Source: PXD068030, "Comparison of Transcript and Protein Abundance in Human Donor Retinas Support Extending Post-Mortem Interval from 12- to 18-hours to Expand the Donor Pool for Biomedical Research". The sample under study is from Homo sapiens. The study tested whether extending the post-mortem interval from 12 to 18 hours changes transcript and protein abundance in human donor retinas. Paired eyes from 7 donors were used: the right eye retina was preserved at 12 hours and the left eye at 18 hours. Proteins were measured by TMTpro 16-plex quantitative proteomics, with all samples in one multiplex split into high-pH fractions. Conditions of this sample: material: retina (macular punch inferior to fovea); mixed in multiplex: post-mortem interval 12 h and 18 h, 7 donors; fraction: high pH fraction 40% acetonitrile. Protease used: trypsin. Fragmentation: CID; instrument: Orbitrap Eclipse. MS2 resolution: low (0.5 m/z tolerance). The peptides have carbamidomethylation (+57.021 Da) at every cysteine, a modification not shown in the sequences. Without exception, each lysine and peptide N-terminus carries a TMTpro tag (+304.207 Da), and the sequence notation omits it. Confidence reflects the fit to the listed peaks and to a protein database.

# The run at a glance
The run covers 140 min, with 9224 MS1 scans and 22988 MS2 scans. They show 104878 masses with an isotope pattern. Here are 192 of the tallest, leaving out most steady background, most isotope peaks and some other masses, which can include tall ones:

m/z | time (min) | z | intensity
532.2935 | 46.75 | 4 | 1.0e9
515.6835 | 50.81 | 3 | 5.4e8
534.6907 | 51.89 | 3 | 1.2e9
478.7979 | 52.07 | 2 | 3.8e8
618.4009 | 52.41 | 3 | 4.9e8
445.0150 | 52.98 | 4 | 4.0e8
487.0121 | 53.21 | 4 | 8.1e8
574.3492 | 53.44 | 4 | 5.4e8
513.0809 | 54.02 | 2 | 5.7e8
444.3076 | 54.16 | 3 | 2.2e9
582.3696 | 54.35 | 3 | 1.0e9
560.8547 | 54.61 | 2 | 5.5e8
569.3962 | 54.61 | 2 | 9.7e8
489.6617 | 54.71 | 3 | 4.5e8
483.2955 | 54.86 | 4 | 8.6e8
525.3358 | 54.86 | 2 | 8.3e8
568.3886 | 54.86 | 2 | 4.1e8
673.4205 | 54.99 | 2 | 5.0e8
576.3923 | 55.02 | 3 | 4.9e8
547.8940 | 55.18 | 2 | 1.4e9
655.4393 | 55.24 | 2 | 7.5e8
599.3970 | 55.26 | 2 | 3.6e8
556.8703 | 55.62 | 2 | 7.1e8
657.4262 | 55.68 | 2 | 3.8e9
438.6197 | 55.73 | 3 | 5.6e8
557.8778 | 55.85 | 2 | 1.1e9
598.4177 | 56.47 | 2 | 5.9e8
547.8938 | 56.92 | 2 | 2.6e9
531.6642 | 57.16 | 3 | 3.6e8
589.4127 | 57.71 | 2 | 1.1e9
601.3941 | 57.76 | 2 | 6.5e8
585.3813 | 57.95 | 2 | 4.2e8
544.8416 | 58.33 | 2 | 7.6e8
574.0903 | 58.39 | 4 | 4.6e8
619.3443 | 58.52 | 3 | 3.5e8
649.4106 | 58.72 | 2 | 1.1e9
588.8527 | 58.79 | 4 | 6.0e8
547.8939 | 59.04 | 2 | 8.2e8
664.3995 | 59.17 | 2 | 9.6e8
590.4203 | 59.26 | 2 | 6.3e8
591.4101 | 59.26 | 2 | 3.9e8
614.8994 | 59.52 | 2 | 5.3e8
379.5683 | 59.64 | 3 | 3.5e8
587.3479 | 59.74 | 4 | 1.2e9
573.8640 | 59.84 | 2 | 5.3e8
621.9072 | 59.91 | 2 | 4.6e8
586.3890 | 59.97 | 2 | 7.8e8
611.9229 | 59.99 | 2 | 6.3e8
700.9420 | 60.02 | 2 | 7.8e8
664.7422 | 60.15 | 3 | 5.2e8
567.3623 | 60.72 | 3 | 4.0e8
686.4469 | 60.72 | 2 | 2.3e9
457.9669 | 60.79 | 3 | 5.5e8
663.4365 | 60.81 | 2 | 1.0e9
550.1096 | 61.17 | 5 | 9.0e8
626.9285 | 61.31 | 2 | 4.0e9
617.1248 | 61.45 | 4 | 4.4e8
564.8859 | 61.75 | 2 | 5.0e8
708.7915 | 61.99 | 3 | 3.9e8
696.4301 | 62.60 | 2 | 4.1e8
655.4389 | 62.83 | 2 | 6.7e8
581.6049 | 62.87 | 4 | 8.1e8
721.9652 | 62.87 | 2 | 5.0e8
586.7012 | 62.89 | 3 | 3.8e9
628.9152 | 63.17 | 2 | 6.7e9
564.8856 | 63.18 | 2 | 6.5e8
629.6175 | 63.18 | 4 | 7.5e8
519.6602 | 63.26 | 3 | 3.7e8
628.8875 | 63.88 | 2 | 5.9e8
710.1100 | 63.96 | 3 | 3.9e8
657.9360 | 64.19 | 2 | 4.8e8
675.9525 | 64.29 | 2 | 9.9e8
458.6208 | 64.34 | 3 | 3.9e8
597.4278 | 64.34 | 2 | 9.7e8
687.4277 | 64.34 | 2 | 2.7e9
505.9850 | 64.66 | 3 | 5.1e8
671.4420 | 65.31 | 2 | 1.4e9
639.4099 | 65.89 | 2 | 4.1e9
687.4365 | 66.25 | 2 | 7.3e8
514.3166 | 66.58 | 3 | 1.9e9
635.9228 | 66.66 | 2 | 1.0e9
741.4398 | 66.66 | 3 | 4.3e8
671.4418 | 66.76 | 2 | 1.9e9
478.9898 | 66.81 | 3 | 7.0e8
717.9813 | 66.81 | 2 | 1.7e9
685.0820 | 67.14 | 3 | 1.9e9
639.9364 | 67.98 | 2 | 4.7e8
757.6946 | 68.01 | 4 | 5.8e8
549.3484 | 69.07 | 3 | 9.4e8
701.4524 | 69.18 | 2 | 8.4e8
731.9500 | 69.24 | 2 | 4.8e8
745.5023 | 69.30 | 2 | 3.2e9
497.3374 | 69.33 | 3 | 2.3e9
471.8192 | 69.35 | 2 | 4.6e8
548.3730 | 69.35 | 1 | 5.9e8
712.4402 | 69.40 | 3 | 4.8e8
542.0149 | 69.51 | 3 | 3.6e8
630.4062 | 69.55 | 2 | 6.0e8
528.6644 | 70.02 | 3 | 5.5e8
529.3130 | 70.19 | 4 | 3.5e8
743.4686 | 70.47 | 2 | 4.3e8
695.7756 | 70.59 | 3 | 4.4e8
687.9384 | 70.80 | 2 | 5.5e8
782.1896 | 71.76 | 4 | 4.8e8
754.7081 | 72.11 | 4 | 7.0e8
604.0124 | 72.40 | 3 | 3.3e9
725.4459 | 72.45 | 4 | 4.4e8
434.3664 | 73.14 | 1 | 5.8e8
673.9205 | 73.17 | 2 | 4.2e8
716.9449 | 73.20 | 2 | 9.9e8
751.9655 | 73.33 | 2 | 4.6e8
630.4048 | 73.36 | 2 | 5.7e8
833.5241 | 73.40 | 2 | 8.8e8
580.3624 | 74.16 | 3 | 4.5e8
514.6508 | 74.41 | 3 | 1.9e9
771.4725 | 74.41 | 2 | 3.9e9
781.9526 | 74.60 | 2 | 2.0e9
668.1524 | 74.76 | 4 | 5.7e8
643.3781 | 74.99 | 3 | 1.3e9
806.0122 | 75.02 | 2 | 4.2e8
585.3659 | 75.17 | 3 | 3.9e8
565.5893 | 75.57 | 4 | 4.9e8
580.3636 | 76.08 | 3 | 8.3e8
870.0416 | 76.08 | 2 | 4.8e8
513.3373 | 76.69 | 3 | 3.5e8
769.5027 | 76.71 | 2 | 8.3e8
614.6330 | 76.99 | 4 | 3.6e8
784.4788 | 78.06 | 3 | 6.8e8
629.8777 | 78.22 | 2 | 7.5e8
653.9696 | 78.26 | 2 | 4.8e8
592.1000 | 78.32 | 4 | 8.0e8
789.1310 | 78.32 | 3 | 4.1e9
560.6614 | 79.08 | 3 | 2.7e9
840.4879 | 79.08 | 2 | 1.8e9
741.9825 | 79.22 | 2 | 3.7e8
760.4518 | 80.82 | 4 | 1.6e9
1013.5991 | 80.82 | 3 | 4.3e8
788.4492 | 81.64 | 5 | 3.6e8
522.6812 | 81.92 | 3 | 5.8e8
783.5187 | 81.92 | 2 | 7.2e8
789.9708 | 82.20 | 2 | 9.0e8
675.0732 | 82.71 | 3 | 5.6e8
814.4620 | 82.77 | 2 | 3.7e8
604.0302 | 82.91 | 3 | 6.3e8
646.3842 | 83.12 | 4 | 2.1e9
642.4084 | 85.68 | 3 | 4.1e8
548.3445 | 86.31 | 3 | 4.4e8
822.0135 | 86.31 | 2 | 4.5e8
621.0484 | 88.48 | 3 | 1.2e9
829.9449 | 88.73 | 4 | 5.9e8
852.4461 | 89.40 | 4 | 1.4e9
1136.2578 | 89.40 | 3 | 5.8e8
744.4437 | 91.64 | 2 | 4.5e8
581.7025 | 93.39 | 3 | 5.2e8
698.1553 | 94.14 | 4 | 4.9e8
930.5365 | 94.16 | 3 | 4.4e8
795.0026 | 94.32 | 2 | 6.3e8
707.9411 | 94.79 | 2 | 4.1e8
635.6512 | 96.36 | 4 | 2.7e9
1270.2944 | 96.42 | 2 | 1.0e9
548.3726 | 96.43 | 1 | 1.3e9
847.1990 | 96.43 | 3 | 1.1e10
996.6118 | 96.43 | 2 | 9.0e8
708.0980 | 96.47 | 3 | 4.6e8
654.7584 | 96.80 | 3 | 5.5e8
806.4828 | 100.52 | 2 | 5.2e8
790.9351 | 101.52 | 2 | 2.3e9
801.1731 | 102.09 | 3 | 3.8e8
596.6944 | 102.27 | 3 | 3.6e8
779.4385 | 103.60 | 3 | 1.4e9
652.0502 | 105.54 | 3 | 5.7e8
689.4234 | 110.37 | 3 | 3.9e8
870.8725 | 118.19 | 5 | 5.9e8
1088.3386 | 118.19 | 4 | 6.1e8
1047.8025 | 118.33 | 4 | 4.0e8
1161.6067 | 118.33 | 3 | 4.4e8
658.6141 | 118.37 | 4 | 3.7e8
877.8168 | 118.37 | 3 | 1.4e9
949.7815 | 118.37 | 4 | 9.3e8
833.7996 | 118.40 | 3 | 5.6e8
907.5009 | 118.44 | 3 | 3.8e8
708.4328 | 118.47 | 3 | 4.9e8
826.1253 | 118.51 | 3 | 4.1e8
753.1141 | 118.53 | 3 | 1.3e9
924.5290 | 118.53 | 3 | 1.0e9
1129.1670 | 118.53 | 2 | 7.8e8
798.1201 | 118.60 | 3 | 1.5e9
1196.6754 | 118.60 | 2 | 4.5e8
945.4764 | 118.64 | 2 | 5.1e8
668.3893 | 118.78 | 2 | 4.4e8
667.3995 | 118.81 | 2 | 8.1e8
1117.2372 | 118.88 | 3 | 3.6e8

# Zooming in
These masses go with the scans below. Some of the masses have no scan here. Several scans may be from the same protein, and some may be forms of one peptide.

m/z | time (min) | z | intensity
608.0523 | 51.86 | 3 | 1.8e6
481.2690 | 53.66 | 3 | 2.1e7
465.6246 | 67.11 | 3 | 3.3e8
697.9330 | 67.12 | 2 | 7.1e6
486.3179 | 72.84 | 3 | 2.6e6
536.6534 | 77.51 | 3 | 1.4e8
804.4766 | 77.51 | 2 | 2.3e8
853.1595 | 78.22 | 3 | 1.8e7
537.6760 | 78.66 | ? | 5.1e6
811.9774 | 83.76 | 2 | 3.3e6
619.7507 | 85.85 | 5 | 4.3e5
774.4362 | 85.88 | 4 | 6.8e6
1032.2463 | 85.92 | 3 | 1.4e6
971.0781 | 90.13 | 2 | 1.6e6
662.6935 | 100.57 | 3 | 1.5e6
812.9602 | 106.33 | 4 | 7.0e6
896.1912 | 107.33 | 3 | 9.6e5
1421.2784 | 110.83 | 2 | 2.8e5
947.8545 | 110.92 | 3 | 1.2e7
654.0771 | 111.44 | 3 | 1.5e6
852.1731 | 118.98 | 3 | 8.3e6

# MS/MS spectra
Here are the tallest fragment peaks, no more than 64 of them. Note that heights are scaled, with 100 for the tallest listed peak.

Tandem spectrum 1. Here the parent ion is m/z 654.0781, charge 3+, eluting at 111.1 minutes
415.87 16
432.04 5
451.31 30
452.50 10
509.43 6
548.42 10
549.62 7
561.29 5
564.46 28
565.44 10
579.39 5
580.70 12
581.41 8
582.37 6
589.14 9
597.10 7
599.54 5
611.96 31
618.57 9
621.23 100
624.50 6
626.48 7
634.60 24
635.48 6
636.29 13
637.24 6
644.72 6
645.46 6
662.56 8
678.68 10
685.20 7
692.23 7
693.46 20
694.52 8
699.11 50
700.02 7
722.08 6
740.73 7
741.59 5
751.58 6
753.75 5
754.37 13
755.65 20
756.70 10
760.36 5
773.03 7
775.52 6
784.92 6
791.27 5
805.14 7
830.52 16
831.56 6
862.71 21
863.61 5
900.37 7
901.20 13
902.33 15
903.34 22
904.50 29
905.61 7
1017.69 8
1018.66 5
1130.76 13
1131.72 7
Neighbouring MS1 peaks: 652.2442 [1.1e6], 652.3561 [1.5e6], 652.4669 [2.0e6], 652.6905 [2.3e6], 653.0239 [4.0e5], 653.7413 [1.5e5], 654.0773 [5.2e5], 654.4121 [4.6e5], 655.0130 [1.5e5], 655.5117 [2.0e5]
Peptide matches:
#1 MLLLEILHEIK - 0.99
Peak annotations: 415.87 = y_4++, 451.31 = y_1, 452.50 = y_1 13C, 564.46 = y_2, 565.44 = y_2 13C, 634.60 = b_8++, 662.56 = b_3, 693.46 = y_3, 694.52 = y_3 13C, 699.11 = b_9++, 755.65 = b_10++, 775.52 = b_4, 830.52 = y_4, 831.56 = y_4 13C, 904.50 = b_5, 905.61 = b_5 13C, 1017.69 = b_6, 1018.66 = b_6 13C, 1130.76 = b_7, 1131.72 = b_7 13C

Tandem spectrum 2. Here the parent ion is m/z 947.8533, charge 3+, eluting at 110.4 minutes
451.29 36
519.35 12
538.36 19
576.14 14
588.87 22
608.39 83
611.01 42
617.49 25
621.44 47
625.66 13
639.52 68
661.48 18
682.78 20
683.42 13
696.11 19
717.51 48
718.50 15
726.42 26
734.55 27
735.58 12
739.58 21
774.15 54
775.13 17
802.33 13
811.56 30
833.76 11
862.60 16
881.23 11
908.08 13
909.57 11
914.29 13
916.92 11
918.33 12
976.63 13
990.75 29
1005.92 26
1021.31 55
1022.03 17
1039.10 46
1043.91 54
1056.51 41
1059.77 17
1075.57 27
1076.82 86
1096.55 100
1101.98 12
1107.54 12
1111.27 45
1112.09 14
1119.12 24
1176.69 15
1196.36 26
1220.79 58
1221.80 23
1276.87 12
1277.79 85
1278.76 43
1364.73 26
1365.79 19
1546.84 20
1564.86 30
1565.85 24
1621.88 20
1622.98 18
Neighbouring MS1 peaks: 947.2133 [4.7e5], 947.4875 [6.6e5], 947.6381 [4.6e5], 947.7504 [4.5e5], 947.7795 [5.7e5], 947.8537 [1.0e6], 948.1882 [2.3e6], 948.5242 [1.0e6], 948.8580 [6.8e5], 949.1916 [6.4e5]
Peptide matches:
#1 NWIEEVTGMSIGPNFQLGLK - 0.99
Peak annotations: 451.29 = y_1, 611.01 = y_8++, 617.49 = b_8++, 621.44 = y_3, 639.52 = y_9++, 696.11 = y_10++, 717.51 = b_10-H2O++ or y_4-NH3, 726.42 = b_10++, 734.55 = y_4, 735.58 = y_4 13C, 739.58 = y_11++, 774.15 = b_11-H2O++, 811.56 = b_12++, 833.76 = y_13++, 862.60 = y_5, 908.08 = b_14-H2O++, 916.92 = b_14++, 976.63 = b_5, 990.75 = b_15++, 1075.57 = b_6, 1111.27 = b_17++, 1119.12 = y_18++, 1176.69 = b_7, 1196.36 = b_19++, 1220.79 = y_8, 1221.80 = y_8 13C, 1277.79 = y_9, 1278.76 = y_9 13C, 1364.73 = b_9, 1365.79 = b_9 13C, 1546.84 = b_11-H2O, 1564.86 = b_11, 1565.85 = b_11 13C, 1621.88 = b_12, 1622.98 = b_12 13C

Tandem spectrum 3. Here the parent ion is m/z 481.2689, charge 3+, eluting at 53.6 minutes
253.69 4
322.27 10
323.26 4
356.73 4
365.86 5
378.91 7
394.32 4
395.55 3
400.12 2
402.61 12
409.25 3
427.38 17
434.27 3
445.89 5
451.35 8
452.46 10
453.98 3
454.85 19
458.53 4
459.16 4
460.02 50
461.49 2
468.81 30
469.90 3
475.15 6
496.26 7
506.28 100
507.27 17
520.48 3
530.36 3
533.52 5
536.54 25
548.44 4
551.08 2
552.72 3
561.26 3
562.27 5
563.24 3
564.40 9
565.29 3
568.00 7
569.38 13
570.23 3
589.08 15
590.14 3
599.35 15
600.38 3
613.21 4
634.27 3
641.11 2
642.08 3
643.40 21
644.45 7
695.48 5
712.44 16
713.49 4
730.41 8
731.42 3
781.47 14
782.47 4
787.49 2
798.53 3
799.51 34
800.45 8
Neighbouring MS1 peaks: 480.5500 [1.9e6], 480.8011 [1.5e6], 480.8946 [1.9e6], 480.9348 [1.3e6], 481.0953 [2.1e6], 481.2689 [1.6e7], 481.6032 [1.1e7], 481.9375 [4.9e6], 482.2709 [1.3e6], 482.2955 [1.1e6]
Peptide matches:
#1 FFLSHPAYR - 0.99
Peak annotations: 253.69 = y_4++, 322.27 = y_5++, 409.25 = y_3, 452.46 = b_1, 460.02 = b_5-H2O++, 468.81 = b_5++, 506.28 = y_4, 507.27 = y_4 13C, 599.35 = b_2, 600.38 = b_2 13C, 643.40 = y_5, 644.45 = y_5 13C, 712.44 = b_3, 713.49 = b_3 13C, 730.41 = y_6, 731.42 = y_6 13C, 781.47 = b_4-H2O, 782.47 = b_4-H2O 13C, 799.51 = b_4, 800.45 = b_4 13C

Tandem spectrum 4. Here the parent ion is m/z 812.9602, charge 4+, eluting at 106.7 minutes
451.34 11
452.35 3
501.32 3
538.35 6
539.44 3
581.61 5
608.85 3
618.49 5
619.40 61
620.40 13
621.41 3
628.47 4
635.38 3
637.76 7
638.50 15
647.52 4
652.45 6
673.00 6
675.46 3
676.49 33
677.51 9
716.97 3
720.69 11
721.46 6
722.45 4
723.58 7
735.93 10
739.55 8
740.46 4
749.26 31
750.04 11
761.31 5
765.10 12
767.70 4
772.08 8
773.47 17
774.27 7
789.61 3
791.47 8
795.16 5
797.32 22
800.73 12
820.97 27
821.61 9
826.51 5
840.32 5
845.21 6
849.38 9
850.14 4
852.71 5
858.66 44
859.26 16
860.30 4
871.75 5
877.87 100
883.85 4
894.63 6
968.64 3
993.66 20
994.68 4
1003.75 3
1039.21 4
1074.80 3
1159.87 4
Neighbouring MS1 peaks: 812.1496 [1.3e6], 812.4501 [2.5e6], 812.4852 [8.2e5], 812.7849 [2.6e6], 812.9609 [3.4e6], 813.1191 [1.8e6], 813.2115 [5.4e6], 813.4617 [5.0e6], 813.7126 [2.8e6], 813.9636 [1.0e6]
Peptide matches:
#1 AAEAVAAAVGTGATTAAVM[Oxidation]AAAGIAAIGPAK - 0.60
Peak annotations: 451.34 = y_1, 452.35 = y_1 13C, 619.40 = y_3, 620.40 = y_3 13C, 647.52 = b_4, 676.49 = y_4, 677.51 = y_4 13C, 765.10 = b_15-H2O++, 789.61 = y_5, 800.73 = b_16-H2O++

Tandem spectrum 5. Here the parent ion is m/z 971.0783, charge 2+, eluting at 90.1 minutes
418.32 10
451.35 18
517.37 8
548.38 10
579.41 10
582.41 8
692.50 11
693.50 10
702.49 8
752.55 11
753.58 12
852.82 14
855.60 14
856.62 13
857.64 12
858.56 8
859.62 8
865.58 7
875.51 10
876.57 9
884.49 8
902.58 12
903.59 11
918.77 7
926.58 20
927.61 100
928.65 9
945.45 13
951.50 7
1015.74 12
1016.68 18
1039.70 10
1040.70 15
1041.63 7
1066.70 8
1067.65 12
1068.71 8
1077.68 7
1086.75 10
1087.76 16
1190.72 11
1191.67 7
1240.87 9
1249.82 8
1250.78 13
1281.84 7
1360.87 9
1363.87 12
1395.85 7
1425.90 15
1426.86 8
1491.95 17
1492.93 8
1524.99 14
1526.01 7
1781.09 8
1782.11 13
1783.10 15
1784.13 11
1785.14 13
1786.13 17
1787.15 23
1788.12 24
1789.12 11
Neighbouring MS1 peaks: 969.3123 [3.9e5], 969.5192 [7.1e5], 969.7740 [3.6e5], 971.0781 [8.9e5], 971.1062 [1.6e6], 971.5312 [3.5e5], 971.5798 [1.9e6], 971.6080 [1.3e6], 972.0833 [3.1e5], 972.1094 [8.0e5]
Peptide matches:
#1 GWLTISNIGIMK - 0.80
Peak annotations: 451.35 = y_1, 548.38 = b_2, 582.41 = y_2, 752.55 = y_4, 865.58 = y_5, 875.51 = b_5, 1066.70 = y_7

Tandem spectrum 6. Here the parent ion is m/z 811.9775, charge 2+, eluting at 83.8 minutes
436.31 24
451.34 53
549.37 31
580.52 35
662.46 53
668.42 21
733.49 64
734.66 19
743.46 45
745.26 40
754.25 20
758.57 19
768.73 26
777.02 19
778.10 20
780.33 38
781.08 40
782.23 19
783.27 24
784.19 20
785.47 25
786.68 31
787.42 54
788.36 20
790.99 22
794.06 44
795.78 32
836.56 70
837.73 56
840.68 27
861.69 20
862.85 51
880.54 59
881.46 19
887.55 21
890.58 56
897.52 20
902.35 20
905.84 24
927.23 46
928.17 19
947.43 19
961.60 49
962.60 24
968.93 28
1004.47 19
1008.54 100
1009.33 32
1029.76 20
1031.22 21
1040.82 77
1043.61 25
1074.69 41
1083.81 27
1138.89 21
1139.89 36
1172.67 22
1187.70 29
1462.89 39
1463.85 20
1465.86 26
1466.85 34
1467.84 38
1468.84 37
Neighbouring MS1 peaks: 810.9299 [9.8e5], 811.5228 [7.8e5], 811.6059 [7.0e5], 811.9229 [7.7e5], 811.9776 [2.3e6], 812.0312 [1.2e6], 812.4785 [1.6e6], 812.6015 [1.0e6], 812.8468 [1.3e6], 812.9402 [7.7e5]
Peptide matches:
#1 MLLAFYEK - 0.99
Peak annotations: 436.31 = b_1, 451.34 = y_1, 549.37 = b_2, 580.52 = y_2, 662.46 = b_3, 733.49 = b_4, 734.66 = b_4 13C, 743.46 = y_3, 880.54 = b_5, 881.46 = b_5 13C, 890.58 = y_4, 961.60 = y_5, 962.60 = y_5 13C, 1043.61 = b_6, 1074.69 = y_6, 1172.67 = b_7, 1187.70 = y_7

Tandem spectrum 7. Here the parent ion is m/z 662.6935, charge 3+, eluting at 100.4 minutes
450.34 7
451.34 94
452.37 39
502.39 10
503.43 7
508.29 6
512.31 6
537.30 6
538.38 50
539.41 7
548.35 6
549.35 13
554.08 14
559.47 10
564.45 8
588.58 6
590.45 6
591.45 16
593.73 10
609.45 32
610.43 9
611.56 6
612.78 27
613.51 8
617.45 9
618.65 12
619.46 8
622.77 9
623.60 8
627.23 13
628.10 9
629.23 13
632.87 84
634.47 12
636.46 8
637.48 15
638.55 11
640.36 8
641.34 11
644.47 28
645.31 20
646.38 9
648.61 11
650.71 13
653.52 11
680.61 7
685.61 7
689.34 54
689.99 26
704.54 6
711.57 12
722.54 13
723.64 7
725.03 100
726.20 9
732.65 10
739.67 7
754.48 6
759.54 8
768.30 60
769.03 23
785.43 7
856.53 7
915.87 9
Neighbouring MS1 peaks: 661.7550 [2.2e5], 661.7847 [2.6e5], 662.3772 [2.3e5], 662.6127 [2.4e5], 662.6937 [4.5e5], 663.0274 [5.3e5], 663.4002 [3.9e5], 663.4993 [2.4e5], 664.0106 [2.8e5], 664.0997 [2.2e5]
Peptide matches:
#1 SAFDMFNFLASK - 0.99
Peak annotations: 451.34 = y_1, 452.37 = y_1 13C, 502.39 = b_6++, 538.38 = y_2, 539.41 = y_2 13C, 559.47 = b_7++, 609.45 = y_3, 632.87 = b_8++, 689.34 = b_9++ or y_9++, 704.54 = y_4-H2O, 722.54 = y_4, 723.64 = y_4 13C, 725.03 = b_10++, 768.30 = b_11++, 856.53 = b_5

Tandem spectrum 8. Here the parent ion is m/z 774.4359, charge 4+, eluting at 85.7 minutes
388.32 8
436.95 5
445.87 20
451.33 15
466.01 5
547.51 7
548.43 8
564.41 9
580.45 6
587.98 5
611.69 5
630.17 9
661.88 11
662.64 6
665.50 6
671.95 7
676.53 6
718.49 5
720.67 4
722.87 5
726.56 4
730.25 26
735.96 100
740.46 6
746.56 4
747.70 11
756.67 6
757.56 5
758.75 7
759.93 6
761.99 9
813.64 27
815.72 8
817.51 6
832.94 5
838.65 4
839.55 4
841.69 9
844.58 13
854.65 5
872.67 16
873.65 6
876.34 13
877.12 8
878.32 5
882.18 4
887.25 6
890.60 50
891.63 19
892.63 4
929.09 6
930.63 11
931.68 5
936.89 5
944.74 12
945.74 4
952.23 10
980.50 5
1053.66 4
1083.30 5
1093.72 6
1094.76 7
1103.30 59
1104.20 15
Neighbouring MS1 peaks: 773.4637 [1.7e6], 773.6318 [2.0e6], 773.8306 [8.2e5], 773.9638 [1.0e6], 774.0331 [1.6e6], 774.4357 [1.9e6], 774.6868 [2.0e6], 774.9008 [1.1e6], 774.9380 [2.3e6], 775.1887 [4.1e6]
Peptide matches:
#1 IWNVIYEENCFKPQTIK - 0.99
Peak annotations: 445.87 = y_5++, 451.33 = y_1, 564.41 = y_2, 661.88 = y_6++, 665.50 = y_3, 718.49 = b_3, 735.96 = y_7++ or b_12+++, 813.64 = b_10++, 815.72 = y_8++, 817.51 = b_4, 872.67 = y_9++ or y_5-H2O, 890.60 = y_5, 891.63 = y_5 13C, 930.63 = b_5, 931.68 = b_5 13C, 1083.30 = y_12++, 1093.72 = b_6, 1103.30 = b_12++

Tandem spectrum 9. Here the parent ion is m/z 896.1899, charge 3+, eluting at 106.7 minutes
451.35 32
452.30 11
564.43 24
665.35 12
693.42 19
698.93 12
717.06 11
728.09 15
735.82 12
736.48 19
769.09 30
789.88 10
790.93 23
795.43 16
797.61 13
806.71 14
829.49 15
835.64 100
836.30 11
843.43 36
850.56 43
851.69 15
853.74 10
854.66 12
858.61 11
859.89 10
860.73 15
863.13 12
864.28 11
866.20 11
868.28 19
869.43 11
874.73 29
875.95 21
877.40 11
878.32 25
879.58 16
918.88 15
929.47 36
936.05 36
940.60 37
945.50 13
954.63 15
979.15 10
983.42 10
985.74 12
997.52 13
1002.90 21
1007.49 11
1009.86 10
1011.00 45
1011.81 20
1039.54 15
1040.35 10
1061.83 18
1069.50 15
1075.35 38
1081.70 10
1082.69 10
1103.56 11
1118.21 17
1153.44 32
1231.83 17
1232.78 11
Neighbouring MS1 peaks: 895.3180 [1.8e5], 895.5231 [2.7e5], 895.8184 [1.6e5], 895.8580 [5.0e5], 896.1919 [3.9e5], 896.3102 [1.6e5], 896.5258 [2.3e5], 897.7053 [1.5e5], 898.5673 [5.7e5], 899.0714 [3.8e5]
Peptide matches:
#1 IFTALPLGNPIYQM[Oxidation]LELK isolated at M+1 - 0.80
Peak annotations: 451.35 = y_1, 452.30 = y_1 13C, 564.43 = y_2, 693.42 = y_3, 728.09 = y_9++, 850.56 = b_5, 851.69 = b_5 13C, 940.60 = b_14++, 1011.00 = y_15++, 1061.83 = b_16++, 1081.70 = y_6, 1118.21 = b_17++, 1231.83 = b_9, 1232.78 = b_9 13C

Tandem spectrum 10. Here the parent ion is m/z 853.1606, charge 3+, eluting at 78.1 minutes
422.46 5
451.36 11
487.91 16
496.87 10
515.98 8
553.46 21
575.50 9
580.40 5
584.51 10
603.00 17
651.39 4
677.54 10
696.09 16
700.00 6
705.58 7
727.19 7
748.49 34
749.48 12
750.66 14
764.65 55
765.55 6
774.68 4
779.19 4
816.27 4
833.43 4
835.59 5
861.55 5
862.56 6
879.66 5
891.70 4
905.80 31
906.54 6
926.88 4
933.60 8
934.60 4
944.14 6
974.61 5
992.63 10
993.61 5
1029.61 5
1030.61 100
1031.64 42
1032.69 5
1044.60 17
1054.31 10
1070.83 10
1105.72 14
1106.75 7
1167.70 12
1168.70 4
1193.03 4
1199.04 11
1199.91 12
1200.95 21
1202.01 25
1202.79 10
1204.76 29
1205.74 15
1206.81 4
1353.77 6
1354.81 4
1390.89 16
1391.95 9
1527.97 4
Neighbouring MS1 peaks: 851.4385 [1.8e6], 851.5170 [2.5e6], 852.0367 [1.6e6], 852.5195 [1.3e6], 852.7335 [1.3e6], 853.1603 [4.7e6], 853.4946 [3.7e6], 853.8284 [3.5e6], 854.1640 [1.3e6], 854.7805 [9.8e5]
Peptide matches:
#1 LTSVSSLIVWHPANPAEK - 0.99
Peak annotations: 451.36 = y_1, 496.87 = b_7++, 515.98 = y_7++, 553.46 = b_8++, 580.40 = y_2, 584.51 = y_8++, 603.00 = b_9++, 651.39 = y_3, 677.54 = y_9++, 696.09 = b_10++, 705.58 = b_4, 727.19 = y_10++, 748.49 = y_4, 749.48 = y_4 13C, 764.65 = b_11++, 861.55 = b_6-H2O, 862.56 = y_5, 879.66 = b_6, 905.80 = b_14++, 933.60 = y_6, 934.60 = y_6 13C, 974.61 = b_7-H2O, 992.63 = b_7, 993.61 = b_7 13C, 1030.61 = y_7, 1031.64 = y_7 13C, 1054.31 = b_17++, 1070.83 = y_17++, 1105.72 = b_8, 1106.75 = b_8 13C, 1167.70 = y_8, 1168.70 = y_8 13C, 1204.76 = b_9, 1205.74 = b_9 13C, 1353.77 = y_9, 1354.81 = y_9 13C, 1390.89 = b_10, 1391.95 = b_10 13C, 1527.97 = b_11

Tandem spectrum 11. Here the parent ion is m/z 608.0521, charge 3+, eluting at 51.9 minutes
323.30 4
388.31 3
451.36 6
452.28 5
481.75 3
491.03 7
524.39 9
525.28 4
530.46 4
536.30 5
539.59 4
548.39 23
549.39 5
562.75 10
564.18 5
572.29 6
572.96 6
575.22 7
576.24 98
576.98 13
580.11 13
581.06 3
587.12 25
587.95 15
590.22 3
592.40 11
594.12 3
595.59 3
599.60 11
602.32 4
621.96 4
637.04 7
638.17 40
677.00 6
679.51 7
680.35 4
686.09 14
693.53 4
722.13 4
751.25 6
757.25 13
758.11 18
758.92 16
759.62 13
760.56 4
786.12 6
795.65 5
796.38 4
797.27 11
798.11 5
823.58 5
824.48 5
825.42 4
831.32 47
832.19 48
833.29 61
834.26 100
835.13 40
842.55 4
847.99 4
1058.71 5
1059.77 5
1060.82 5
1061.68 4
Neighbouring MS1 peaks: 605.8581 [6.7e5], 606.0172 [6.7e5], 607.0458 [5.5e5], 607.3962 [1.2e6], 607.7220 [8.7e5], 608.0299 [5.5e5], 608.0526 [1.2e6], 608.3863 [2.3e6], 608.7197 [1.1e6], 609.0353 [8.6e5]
Peptide matches:
#1 FGAVYKPK - 0.90
Peak annotations: 451.36 = y_1, 548.39 = y_2, 549.39 = y_2 13C, 580.11 = b_3, 581.06 = b_3 13C, 621.96 = y_5++, 638.17 = b_6++, 679.51 = b_4, 680.35 = b_4 13C, 686.09 = y_7++, 842.55 = b_5

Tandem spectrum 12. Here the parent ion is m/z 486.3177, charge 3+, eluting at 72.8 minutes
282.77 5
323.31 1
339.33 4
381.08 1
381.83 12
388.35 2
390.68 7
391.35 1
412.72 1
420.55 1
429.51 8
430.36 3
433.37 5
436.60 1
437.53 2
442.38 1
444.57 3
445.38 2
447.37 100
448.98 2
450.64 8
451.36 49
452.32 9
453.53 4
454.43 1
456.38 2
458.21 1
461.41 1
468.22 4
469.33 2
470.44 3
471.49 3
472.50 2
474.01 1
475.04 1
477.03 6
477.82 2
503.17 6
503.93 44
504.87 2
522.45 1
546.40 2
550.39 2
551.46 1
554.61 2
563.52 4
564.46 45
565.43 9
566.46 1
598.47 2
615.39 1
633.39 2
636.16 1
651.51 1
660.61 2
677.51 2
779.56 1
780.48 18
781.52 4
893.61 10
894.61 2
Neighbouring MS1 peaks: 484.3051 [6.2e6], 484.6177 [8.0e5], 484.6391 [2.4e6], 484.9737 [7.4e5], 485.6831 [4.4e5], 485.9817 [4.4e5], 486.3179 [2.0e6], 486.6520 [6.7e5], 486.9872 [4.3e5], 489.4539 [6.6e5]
Peptide matches:
#1 FLINTIK - 0.45
#2 FLINTLK - 0.45
#3 AGISFIIK - 0.05
Peak annotations, taking the likeliest candidate: 282.77 = y_2++, 433.37 = y_1-H2O, 451.36 = y_1, 546.40 = y_2-H2O, 564.46 = y_2, 893.61 = b_5, 894.61 = b_5 13C

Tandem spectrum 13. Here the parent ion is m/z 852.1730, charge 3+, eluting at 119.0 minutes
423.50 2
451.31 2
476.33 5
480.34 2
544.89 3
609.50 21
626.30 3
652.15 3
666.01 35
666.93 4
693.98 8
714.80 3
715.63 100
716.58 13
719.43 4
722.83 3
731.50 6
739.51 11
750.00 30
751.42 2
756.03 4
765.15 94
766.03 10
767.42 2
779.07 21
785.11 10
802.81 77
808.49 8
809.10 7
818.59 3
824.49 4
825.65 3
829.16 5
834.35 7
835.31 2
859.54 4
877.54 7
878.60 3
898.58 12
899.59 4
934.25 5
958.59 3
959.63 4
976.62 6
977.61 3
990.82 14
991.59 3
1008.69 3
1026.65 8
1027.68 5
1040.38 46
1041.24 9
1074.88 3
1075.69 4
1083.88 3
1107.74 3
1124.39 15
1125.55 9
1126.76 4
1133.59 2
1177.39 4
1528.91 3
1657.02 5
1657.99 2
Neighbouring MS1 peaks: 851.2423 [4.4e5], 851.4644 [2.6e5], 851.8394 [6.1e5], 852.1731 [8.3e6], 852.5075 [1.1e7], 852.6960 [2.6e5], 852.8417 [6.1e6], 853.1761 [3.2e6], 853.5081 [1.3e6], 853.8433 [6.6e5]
Peptide matches:
#1 GGISNILEELVVQPLLVSVSAL - 0.60
Peak annotations: 476.33 = y_5, 609.50 = b_9++, 666.01 = b_10++, 715.63 = b_11++, 765.15 = b_12++, 829.16 = b_13++, 877.54 = b_14++, 898.58 = y_9, 899.59 = y_9 13C, 934.25 = b_15++, 959.63 = b_7, 990.82 = b_16++, 1008.69 = y_10-H2O, 1026.65 = y_10, 1027.68 = y_10 13C, 1040.38 = b_17++, 1083.88 = b_18++, 1124.39 = b_19-H2O++, 1528.91 = b_12, 1657.02 = b_13, 1657.99 = b_13 13C

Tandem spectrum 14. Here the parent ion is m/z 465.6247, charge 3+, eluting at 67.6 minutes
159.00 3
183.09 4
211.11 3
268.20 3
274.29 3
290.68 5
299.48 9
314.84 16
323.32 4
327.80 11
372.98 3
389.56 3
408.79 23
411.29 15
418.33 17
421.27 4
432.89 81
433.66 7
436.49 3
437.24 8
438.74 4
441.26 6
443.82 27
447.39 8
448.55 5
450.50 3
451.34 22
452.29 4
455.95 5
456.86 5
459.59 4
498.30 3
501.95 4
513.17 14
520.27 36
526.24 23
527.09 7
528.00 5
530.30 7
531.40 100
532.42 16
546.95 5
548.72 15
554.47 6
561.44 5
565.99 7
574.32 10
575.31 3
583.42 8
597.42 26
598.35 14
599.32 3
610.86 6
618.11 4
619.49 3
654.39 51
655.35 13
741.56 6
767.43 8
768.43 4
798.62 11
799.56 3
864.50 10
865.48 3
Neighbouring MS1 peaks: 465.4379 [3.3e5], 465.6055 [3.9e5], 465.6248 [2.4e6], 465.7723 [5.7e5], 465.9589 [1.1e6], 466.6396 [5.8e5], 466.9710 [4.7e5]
Peptide matches:
#1 LIPLGWHVR - 0.99
Peak annotations: 274.29 = y_2, 299.48 = y_4++, 314.84 = b_3++, 327.80 = y_5++, 411.29 = y_3, 418.33 = b_1, 432.89 = y_7++, 531.40 = b_2, 532.42 = b_2 13C, 561.44 = b_7++, 597.42 = y_4, 654.39 = y_5, 655.35 = y_5 13C, 741.56 = b_4, 767.43 = y_6, 768.43 = y_6 13C, 798.62 = b_5, 799.56 = b_5 13C, 864.50 = y_7, 865.48 = y_7 13C

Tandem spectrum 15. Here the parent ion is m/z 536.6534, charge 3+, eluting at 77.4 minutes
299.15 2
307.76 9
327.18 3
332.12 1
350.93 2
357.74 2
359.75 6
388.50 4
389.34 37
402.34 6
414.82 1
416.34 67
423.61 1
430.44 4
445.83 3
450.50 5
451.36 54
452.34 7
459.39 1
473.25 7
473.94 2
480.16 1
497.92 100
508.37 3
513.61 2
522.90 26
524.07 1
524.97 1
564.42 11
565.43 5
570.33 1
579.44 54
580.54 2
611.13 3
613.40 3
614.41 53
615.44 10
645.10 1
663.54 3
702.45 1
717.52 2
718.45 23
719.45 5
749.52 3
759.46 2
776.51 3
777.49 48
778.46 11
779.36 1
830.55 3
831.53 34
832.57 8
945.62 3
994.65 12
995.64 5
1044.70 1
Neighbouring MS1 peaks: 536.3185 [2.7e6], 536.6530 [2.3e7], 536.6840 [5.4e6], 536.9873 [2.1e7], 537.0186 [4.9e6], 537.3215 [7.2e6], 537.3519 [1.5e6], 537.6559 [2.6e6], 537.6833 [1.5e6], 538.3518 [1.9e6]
Peptide matches:
#1 LNWIYYK - 0.95
Peak annotations: 307.76 = y_2++, 389.34 = y_3++, 416.34 = b_4++, 445.83 = y_4++, 451.36 = y_1, 452.34 = y_1 13C, 497.92 = b_5++, 579.44 = b_6++, 614.41 = y_2, 615.44 = y_2 13C, 718.45 = b_3, 719.45 = b_3 13C, 777.49 = y_3, 778.46 = y_3 13C, 831.53 = b_4, 832.57 = b_4 13C, 994.65 = b_5, 995.64 = b_5 13C

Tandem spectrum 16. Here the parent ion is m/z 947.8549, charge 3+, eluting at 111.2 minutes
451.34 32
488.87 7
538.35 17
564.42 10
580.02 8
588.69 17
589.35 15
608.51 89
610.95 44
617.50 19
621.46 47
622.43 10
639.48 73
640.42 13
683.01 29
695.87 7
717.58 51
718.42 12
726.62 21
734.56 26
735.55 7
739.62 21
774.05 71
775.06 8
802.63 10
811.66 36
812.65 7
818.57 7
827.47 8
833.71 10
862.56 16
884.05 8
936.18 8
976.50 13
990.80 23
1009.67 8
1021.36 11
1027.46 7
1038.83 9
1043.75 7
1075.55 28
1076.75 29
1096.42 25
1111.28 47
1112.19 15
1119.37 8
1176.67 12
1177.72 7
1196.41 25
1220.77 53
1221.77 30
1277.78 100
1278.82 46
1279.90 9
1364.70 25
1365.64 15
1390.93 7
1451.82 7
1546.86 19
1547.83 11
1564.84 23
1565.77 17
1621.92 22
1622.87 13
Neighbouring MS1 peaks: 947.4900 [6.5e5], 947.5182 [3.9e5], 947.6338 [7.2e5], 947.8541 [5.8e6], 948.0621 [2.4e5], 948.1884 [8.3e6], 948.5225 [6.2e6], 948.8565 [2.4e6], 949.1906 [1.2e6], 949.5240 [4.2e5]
The same precursor as scan 2. The peaks in common include that scan's y_8, y_8++, y_9, y_9++, y_10++, y_11++, y_13++ and y_18++.
Peptide matches:
#1 NWIEEVTGMSIGPNFQLGLK - 0.99
Peak annotations: 451.34 = y_1, 488.87 = b_5++, 538.35 = b_6++, 564.42 = y_2, 610.95 = y_8++, 617.50 = b_8++, 621.46 = y_3, 622.43 = y_3 13C, 639.48 = y_9++, 683.01 = b_9++, 695.87 = y_10++, 717.58 = b_10-H2O++, 726.62 = b_10++, 734.56 = y_4, 735.55 = y_4 13C, 739.62 = y_11++, 774.05 = b_11-H2O++, 802.63 = b_12-H2O++, 811.66 = b_12++, 833.71 = y_13++, 862.56 = y_5, 884.05 = y_14++, 976.50 = b_5, 990.80 = b_15++, 1009.67 = y_6, 1075.55 = b_6, 1111.28 = b_17++, 1119.37 = y_18++, 1176.67 = b_7, 1177.72 = b_7 13C, 1196.41 = b_19++, 1220.77 = y_8, 1221.77 = y_8 13C, 1277.78 = y_9, 1278.82 = y_9 13C, 1364.70 = b_9, 1365.64 = b_9 13C, 1390.93 = y_10, 1451.82 = b_10, 1546.86 = b_11-H2O, 1547.83 = b_11-H2O 13C, 1564.84 = b_11, 1565.77 = b_11 13C, 1621.92 = b_12, 1622.87 = b_12 13C

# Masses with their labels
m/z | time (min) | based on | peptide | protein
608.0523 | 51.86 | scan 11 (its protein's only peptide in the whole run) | FGAVYKPK | SETD2 (rests on one peptide)
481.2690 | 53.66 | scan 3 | FFLSHPAYR | DNM3 (or a close relative)
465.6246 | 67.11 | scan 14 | LIPLGWHVR | RS1
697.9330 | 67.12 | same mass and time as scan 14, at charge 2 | LIPLGWHVR | RS1
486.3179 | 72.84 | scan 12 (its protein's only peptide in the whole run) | FLINTIK (I or L uncertain) | ARPP21 (or a close relative) (rests on one peptide)
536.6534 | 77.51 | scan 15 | LNWIYYK | RS1
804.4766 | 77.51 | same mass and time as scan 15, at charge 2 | LNWIYYK | RS1
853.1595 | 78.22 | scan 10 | LTSVSSLIVWHPANPAEK | MAP1B
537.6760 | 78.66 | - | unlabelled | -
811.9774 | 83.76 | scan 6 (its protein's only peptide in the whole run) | MLLAFYEK | FPGT (rests on one peptide)
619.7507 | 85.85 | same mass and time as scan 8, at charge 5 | IWNVIYEENCFKPQTIK | ERO1A
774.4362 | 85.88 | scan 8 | IWNVIYEENCFKPQTIK | ERO1A
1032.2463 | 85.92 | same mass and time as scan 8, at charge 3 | IWNVIYEENCFKPQTIK | ERO1A
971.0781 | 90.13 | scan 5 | GWLTISNIGIMK (uncertain) | DNM3, if the peptide is right
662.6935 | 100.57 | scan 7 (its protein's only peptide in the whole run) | SAFDMFNFLASK | KMT2A (rests on one peptide)
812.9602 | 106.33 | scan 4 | AAEAVAAAVGTGATTAAVM[Oxidation]AAAGIAAIGPAK (uncertain) | MAP1B, if the peptide is right
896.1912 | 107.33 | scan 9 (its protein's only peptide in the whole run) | IFTALPLGNPIYQM[Oxidation]LELK isolated at M+1 (uncertain) | FPGT, if the peptide is right (rests on one peptide)
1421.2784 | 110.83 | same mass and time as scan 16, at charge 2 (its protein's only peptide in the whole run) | NWIEEVTGMSIGPNFQLGLK | CNN3 (rests on one peptide)
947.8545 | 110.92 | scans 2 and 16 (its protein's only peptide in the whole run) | NWIEEVTGMSIGPNFQLGLK | CNN3 (rests on one peptide)
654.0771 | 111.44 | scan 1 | MLLLEILHEIK | ERO1A
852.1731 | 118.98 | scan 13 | GGISNILEELVVQPLLVSVSAL (uncertain) | CCT4, if the peptide is right

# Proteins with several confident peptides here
- Scans 1 and 8: 2 peptides of ERO1-like protein alpha (ERO1A, Q96HE7). These scans cover residues 199-215 and 342-352 of its 468 residues.
- Scans 14 and 15: 2 peptides of Retinoschisin (RS1, O15537). These scans cover residues 161-167 and 201-209 of its 224 residues.